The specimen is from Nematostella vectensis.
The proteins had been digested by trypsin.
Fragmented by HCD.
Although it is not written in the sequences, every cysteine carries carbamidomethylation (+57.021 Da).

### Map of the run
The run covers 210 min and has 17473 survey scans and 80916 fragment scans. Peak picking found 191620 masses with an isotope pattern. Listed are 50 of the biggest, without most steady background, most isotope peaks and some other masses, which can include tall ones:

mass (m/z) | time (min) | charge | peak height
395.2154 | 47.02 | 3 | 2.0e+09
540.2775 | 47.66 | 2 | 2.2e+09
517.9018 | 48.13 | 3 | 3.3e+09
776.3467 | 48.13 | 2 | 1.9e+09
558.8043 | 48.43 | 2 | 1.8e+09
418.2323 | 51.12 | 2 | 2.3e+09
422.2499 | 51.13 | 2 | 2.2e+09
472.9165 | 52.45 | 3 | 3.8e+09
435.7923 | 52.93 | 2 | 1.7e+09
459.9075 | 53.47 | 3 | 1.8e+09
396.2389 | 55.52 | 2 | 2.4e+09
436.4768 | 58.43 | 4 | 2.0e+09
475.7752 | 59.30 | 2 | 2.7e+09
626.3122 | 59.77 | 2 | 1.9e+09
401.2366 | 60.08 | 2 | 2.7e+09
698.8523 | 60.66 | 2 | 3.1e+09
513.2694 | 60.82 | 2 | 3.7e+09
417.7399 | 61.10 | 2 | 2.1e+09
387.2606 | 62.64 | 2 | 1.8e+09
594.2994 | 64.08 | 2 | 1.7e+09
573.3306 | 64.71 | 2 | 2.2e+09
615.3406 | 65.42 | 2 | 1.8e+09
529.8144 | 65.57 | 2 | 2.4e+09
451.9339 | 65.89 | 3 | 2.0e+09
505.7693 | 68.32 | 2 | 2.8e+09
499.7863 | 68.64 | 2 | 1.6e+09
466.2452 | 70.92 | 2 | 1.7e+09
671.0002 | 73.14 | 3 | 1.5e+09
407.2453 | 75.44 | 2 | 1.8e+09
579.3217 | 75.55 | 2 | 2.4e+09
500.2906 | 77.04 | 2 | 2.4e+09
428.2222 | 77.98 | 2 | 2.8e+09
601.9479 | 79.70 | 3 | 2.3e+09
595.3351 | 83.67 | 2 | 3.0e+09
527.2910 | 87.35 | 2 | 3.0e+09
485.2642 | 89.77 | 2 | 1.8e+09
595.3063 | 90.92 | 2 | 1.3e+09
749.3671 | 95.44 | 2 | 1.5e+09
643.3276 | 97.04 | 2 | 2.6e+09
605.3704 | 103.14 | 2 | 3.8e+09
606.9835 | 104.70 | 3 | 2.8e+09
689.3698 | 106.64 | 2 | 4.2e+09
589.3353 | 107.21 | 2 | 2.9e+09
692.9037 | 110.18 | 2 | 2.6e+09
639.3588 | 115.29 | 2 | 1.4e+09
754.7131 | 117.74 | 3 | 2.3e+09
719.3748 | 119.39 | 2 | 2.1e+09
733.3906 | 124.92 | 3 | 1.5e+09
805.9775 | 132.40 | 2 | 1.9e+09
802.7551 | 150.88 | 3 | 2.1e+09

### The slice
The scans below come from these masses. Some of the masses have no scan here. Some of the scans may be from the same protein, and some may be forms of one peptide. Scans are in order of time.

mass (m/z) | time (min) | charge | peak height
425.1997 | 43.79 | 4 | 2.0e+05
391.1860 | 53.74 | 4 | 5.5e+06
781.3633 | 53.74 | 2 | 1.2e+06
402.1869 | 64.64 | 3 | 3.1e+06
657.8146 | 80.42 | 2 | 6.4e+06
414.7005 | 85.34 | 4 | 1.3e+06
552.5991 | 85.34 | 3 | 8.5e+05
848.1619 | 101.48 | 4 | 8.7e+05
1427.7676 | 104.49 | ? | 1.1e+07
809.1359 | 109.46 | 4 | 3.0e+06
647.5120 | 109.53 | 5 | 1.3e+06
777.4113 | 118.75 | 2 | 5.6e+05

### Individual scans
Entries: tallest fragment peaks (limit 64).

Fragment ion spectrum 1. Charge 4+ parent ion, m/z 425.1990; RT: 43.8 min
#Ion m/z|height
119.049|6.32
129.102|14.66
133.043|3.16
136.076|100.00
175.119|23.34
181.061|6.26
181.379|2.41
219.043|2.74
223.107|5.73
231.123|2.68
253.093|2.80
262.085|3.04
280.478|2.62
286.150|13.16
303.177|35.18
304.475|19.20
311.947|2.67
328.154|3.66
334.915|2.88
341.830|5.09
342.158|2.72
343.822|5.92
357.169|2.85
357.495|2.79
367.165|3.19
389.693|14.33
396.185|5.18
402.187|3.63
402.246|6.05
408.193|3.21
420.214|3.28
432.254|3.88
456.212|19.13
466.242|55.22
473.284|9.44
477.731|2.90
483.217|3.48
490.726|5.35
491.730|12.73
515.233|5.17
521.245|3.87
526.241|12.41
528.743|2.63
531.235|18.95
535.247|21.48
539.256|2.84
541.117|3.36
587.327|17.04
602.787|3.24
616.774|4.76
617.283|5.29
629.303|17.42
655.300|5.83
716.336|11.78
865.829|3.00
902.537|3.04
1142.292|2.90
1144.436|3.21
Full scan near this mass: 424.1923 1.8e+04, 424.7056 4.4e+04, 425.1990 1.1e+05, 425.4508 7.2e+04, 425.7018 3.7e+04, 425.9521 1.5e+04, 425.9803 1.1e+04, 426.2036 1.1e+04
Possible peptides:
  RVCDKHDASYYQR - 0.99
Peak annotations: immonium C(cam) (133.043), immonium Y (136.076), y1 (175.119), HD internal (253.093), y2-NH3 (286.150), y2 (303.177), b7^3 (304.475), b8^3 (328.154), b9^3 (357.169), b6-H2O^2 (389.693), b7^2 (456.212), y3 (466.242), b8-NH3^2 (483.217), b8^2 (491.730), b9-H2O^2 (526.241), b4 (531.235), b9^2 (535.247), b10^2 (616.774), y4 (629.303), y5 (716.336)

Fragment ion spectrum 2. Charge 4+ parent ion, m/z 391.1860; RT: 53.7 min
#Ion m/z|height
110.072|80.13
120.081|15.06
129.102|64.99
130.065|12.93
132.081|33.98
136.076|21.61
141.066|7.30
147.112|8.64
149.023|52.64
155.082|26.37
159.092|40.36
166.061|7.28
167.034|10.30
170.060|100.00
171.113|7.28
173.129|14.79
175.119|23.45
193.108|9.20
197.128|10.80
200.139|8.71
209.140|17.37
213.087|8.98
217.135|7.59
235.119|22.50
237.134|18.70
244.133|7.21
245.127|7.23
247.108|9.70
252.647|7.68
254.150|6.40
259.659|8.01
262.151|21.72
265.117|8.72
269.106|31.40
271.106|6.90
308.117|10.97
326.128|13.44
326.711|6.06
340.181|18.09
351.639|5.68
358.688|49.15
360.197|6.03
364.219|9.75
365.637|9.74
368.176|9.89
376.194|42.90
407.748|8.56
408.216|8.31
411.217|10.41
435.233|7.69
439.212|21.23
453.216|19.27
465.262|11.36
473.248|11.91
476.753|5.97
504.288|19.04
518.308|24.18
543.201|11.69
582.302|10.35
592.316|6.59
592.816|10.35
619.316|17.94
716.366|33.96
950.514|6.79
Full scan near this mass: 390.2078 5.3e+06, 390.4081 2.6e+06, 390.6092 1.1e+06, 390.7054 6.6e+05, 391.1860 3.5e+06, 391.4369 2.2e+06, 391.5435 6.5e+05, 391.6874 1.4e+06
Possible peptides:
  WEYMHVPDKNSR - 0.99
Peak annotations: immonium H (110.072), immonium Y (136.076), immonium W (159.092), y1 (175.119), y4-NH3^2 (244.133), y2-NH3 (245.127), y4^2 (252.647), y2 (262.151), y6^2 (358.688), MHV internal (368.176), y3 (376.194), y8^2 (476.753), y4 (504.288), y5 (619.316), y6 (716.366)

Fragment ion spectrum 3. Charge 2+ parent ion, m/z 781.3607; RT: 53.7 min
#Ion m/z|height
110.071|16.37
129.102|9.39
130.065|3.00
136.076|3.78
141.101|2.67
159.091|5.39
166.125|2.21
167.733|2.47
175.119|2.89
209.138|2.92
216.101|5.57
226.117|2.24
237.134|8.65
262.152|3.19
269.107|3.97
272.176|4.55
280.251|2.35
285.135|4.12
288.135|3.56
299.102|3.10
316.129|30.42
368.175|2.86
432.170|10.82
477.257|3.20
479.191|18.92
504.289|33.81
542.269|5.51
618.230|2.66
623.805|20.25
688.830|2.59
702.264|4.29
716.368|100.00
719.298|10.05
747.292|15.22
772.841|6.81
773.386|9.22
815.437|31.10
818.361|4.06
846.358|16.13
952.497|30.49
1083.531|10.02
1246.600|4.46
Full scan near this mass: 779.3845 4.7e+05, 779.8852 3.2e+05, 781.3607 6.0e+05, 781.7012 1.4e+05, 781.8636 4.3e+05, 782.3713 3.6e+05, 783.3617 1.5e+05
Same neutral mass as scan 2, in a different charge state and at about the same time. Recurring here: scan 2's y1, y2, y4 and y6.
Possible peptides:
  WEYMHVPDKNSR - 0.90
Peak annotations: immonium H (110.071), immonium Y (136.076), immonium W (159.091), y1 (175.119), HV-CO internal (209.138), HV internal (237.134), y2 (262.152), MH internal (269.107), a2 (288.135), b2 (316.129), MHV internal (368.175), YMH internal (432.170), b3 (479.191), y4 (504.289), y9^2 (542.269), y10^2 (623.805), y6 (716.368), a5 (719.298), b5 (747.292), y7 (815.437), a6 (818.361), b6 (846.358), y8 (952.497), y9 (1083.531), y10 (1246.600)

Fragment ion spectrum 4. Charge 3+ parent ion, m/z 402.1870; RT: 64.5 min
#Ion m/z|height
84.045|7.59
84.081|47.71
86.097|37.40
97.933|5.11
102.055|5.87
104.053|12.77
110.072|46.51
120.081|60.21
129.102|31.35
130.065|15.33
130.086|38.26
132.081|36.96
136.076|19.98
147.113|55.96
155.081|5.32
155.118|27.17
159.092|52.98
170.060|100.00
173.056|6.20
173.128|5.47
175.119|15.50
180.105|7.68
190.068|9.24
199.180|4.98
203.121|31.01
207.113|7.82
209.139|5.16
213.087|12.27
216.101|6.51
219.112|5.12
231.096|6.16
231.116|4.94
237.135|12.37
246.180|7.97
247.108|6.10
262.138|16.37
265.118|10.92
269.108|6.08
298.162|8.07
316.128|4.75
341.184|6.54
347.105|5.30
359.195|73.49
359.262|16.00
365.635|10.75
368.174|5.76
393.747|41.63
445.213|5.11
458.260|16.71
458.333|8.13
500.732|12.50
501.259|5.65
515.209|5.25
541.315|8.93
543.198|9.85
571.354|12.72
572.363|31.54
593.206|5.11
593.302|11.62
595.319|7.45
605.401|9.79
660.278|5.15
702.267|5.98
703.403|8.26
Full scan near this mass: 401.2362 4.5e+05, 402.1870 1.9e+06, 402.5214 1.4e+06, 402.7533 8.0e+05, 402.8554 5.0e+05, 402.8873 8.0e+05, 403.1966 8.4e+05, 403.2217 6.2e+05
Compared with scan 3, the neutral mass is about 357.17 Da lighter. Shared peaks include scan 3's b2. Shifted by that mass, divided by the ion's charge: that scan's y6 to 359.195 (y3 here), y7 to 458.260 (y4 here), y8 to 595.319 (y5 here), y10^2 to 445.213 (y7^2 here).
Possible peptides:
  WEYMHVPDK - 0.99
Peak annotations: immonium E-H2O (84.045), immonium K-NH3 (84.081), immonium E (102.055), immonium M (104.053), immonium H (110.072), y1-H2O (129.102), y1-NH3 (130.086), immonium Y (136.076), y1 (147.113), immonium W (159.092), y2 (262.138), y5^2 (298.162), b2 (316.128), y3-H2O (341.184), y3 (359.195), MHV internal (368.174), y7^2 (445.213), y4 (458.260), y8-H2O^2 (500.732), y5 (595.319)

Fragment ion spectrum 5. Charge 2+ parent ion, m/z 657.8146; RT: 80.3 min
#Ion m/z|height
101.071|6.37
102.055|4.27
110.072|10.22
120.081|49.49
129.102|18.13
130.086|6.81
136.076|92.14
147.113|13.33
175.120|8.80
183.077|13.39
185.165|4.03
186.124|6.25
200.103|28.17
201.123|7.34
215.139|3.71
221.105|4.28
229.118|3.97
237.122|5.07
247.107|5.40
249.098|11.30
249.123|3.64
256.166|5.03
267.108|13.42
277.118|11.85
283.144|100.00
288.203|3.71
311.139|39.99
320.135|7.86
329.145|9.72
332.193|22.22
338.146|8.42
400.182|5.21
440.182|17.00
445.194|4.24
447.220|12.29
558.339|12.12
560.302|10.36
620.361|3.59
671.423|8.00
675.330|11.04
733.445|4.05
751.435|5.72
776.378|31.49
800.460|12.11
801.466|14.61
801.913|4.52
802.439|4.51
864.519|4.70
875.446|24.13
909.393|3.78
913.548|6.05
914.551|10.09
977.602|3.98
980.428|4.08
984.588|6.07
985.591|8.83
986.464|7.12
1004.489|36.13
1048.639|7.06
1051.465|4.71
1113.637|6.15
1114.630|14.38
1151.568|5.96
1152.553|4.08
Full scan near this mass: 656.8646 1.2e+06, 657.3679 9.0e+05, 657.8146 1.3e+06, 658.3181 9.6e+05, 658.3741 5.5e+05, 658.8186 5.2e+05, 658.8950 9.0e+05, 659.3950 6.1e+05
Possible peptides:
  YFEVTDIDGQK - 0.99
Peak annotations: immonium Q (101.071), immonium E (102.055), immonium F (120.081), y1-H2O (129.102), y1-NH3 (130.086), immonium Y (136.076), y1 (147.113), VT internal (201.123), EV internal (229.118), FE-CO internal (249.123), FE internal (277.118), a2 (283.144), b2 (311.139), y3 (332.193), b3 (440.182), EVTD internal (445.194), y4 (447.220), y5 (560.302), y6 (675.330), y7 (776.378), y8 (875.446), y9 (1004.489), y10 (1151.568)
Probably co-isolated: AQEAIEIGLVNR (2+, m/z 656.87): y1 (175.120), b2 (200.103), b3 (329.145), b4 (400.182), y5 (558.339), y6 (671.423), y7 (800.460), y8 (913.548), y9 (984.588)

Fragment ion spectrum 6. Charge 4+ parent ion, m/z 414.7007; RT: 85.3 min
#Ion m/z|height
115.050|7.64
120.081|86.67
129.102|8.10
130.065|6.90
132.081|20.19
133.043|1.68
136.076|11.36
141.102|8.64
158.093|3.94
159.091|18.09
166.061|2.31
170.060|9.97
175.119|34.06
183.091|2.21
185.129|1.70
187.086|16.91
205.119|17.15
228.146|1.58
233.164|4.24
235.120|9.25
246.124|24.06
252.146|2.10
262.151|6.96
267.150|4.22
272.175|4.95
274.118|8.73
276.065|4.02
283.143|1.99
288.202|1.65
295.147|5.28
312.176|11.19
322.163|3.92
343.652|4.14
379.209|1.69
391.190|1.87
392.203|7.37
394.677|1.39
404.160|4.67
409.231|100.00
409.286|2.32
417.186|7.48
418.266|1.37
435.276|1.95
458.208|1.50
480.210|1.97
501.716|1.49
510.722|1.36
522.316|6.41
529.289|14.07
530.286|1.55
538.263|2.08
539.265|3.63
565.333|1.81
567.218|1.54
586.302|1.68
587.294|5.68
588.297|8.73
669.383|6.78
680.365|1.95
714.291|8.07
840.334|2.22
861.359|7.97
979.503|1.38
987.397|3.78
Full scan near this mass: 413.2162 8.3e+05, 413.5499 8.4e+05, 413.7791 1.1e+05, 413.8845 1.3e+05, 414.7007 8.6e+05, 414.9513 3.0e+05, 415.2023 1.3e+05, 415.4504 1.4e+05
Possible peptides:
  SWCDKYFFIPHR - 0.99
Peak annotations: immonium F (120.081), immonium C(cam) (133.043), immonium Y (136.076), y1-NH3 (158.093), immonium W (159.091), y1 (175.119), y3^2 (205.119), PH internal (235.120), a2 (246.124), b2 (274.118), CD internal (276.065), y2-NH3 (295.147), y2 (312.176), y3-NH3 (392.203), CDK internal (404.160), y3 (409.231), YFF internal (458.208), y4 (522.316), KYFF internal (586.302), y5 (669.383), b6 (840.334), b7 (987.397)

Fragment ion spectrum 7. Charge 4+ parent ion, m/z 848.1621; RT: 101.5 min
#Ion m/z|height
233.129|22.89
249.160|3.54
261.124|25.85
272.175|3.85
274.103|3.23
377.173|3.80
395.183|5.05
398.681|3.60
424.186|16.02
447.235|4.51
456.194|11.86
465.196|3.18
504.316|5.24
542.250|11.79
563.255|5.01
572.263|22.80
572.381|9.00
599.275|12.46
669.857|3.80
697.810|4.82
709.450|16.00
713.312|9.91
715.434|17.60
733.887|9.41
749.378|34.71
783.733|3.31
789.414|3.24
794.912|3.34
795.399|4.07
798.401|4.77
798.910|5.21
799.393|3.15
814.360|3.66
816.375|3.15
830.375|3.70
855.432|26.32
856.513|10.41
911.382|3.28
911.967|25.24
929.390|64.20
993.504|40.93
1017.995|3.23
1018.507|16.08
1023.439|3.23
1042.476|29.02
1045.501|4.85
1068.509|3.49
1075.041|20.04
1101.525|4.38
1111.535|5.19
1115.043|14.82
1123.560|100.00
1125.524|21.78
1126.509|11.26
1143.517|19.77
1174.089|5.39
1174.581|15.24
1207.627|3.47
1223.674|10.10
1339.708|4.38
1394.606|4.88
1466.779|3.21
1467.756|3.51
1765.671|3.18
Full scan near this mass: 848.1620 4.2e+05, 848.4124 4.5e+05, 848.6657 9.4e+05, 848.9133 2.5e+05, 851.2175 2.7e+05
Possible peptides:
  HAWFGGGTDLTPYYLNEQDVMHFHGVLKR via the M+1 peak - 0.99
Peak annotations: PY-CO internal (233.129), PY internal (261.124), GTD internal (274.103), b3-H2O (377.173), b3 (395.183), b8-H2O^2 (398.681), PYY internal (424.186), b9-H2O^2 (456.194), b9^2 (465.196), b4 (542.250), b11-H2O^2 (563.255), b11^2 (572.263), y5 (572.381), b5 (599.275), y11^2 (669.857), y6 (709.450), b7 (713.312), y12^2 (733.887), y18^3 (749.378), y13-H2O^2 (789.414), y13^2 (798.401), b8 (814.360), y14^2 (855.432), y7 (856.513), b9-H2O (911.382), y15^2 (911.967), b9 (929.390), y16^2 (993.504), b10 (1042.476), y17^2 (1075.041), y18-NH3^2 (1115.043), y18^2 (1123.560), b11-H2O (1125.524), b11 (1143.517), y19^2 (1174.089), y19^2+i (1174.581), y10 (1223.674), y12 (1466.779)

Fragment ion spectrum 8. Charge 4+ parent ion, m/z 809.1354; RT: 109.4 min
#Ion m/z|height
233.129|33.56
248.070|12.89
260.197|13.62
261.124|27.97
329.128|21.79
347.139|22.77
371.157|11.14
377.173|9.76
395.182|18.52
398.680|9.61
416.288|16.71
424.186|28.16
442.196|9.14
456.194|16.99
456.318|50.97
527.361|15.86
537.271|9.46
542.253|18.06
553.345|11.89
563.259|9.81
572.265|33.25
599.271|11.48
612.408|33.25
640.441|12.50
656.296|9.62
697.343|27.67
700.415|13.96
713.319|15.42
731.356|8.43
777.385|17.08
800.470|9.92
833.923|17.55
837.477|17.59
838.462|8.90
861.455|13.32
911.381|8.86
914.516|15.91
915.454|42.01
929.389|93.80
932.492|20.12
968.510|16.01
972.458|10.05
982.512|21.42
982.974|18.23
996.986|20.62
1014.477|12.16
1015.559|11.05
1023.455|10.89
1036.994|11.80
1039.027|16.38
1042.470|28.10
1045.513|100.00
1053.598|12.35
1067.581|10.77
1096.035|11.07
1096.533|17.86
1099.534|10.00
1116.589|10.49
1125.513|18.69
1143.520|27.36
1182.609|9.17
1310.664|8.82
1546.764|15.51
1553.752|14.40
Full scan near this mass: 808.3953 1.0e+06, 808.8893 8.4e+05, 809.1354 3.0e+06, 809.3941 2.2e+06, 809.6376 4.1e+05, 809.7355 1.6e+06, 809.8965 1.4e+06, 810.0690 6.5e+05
Possible peptides:
  HAWFGGGTDLTPYYLNEQDVMHFHGVLK via the M+1 peak - 0.99
Peak annotations: PY-CO internal (233.129), y2 (260.197), PY internal (261.124), b3-H2O (377.173), b3 (395.182), b8-H2O^2 (398.680), y4 (416.288), PYY internal (424.186), b9-H2O^2 (456.194), PYYL internal (537.271), b4 (542.253), y5 (553.345), b11-H2O^2 (563.259), b11^2 (572.265), b5 (599.271), b6 (656.296), y17^3 (697.343), y6 (700.415), b7 (713.319), y13^2 (777.385), y14^2 (833.923), y7 (837.477), b9-H2O (911.381), y15^2 (915.454), b9 (929.389), y8 (968.510), y16^2 (996.986), a10 (1014.477), y17-NH3^2 (1036.994), b10 (1042.470), y17^2 (1045.513), y9 (1067.581), y18^2 (1096.035), y18^2+i (1096.533), b11-H2O (1125.513), b11 (1143.520), y10 (1182.609), y11 (1310.664), y13 (1553.752)

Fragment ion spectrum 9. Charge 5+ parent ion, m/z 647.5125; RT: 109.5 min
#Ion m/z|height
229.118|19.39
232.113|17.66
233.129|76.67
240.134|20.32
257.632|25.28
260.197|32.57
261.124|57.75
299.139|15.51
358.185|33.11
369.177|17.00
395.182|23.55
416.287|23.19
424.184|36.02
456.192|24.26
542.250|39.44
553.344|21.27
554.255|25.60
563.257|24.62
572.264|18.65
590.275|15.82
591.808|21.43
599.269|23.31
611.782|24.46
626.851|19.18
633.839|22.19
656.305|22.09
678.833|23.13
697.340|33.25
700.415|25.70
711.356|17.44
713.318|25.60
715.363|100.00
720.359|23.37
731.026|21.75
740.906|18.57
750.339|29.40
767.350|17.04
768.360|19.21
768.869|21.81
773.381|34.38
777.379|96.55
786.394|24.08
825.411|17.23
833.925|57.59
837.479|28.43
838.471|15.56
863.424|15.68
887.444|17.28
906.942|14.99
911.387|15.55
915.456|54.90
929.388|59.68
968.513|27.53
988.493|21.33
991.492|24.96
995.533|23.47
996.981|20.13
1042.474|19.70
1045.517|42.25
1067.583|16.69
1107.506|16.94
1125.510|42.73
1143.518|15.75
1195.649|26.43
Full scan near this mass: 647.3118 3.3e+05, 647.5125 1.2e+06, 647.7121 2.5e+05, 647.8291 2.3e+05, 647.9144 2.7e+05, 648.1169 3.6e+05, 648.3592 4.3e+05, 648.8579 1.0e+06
Possible peptides:
  HAWFGGGTDLTPYYLNEQDVMHFHGVLK via the M+1 peak - 0.99
Peak annotations: DL internal (229.118), PY-CO internal (233.129), y2 (260.197), PY internal (261.124), b3 (395.182), y4 (416.287), PYY internal (424.184), b9-H2O^2 (456.192), b4 (542.250), y5 (553.344), b11-H2O^2 (563.257), b11^2 (572.264), y10^2 (591.808), b5 (599.269), b12-H2O^2 (611.782), y17^3 (697.340), y6 (700.415), y12-H2O^2 (711.356), b7 (713.318), y12^2 (720.359), y18^3 (731.026), y13-NH3^2 (768.869), y13^2 (777.379), y14-NH3^2 (825.411), y14^2 (833.925), y7 (837.479), y15-NH3^2 (906.942), b9-H2O (911.387), y15^2 (915.456), b9 (929.388), y8 (968.513), y16^2 (996.981), b10 (1042.474), y17^2 (1045.517), y9 (1067.583), b11-H2O (1125.510), b11 (1143.518)

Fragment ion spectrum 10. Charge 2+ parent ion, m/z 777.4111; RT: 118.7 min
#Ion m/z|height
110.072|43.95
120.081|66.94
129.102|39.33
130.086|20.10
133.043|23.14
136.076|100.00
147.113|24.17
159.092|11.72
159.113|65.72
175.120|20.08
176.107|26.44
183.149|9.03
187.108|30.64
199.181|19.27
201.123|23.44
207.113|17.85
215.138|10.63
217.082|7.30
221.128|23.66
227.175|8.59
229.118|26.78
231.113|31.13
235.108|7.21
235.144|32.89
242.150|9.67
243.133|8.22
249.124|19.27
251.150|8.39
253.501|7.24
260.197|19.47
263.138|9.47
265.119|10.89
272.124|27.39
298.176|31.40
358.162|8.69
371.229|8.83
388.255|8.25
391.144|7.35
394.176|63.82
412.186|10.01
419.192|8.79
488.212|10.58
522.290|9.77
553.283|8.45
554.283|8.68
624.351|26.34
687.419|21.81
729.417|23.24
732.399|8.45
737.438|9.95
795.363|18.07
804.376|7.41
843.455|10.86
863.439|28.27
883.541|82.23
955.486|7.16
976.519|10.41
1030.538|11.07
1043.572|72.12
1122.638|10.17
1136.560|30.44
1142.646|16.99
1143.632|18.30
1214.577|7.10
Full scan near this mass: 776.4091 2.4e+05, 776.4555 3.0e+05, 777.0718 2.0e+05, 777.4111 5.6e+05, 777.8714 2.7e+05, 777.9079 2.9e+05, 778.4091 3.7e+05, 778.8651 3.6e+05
Possible peptides:
  FTYVCPVWLQIK - 0.99
Peak annotations: immonium F (120.081), y1-H2O (129.102), y1-NH3 (130.086), immonium C(cam) (133.043), immonium Y (136.076), y1 (147.113), immonium W (159.092), a2 (221.128), b2-H2O (231.113), YV-CO internal (235.144), LQ internal (242.150), b2 (249.124), y2 (260.197), YV internal (263.138), TY internal (265.119), y3-NH3 (371.229), y3 (388.255), b3-H2O (394.176), b3 (412.186), y8^2 (522.290), PVWLQ internal (624.351), y5 (687.419), PVWLQI internal (737.438), y7 (883.541), y8 (1043.572), y9 (1142.646)

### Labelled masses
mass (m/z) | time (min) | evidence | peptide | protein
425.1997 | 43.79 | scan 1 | RVCDKHDASYYQR | coproporphyrinogen oxidase (A7S4S5)
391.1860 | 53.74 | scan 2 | WEYMHVPDKNSR | coproporphyrinogen oxidase (A7S4S5)
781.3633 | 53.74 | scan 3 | WEYMHVPDKNSR | coproporphyrinogen oxidase (A7S4S5)
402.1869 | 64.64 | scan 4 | WEYMHVPDK | coproporphyrinogen oxidase (A7S4S5)
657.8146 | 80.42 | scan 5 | YFEVTDIDGQK | coproporphyrinogen oxidase (A7S4S5)
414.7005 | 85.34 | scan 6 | SWCDKYFFIPHR | coproporphyrinogen oxidase (A7S4S5)
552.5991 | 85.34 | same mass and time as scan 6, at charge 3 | SWCDKYFFIPHR | coproporphyrinogen oxidase (A7S4S5)
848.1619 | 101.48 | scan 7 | HAWFGGGTDLTPYYLNEQDVMHFHGVLKR via the M+1 peak | coproporphyrinogen oxidase (A7S4S5)
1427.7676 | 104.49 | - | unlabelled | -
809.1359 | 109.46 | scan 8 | HAWFGGGTDLTPYYLNEQDVMHFHGVLK via the M+1 peak | coproporphyrinogen oxidase (A7S4S5)
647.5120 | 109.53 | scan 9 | HAWFGGGTDLTPYYLNEQDVMHFHGVLK via the M+1 peak | coproporphyrinogen oxidase (A7S4S5)
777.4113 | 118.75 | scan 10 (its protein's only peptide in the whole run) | FTYVCPVWLQIK | Chitinase domain-containing protein 1 (A7SQL0) (rests on one peptide)

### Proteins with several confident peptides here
- Scans 1, 2, 3, 4, 5, 6, 7, 8 and 9: 7 peptides of coproporphyrinogen oxidase (NEMVEDRAFT_v1g229388, A7S4S5). These scans cover residues 130-181, 184-195 and 294-305 of its 321 residues.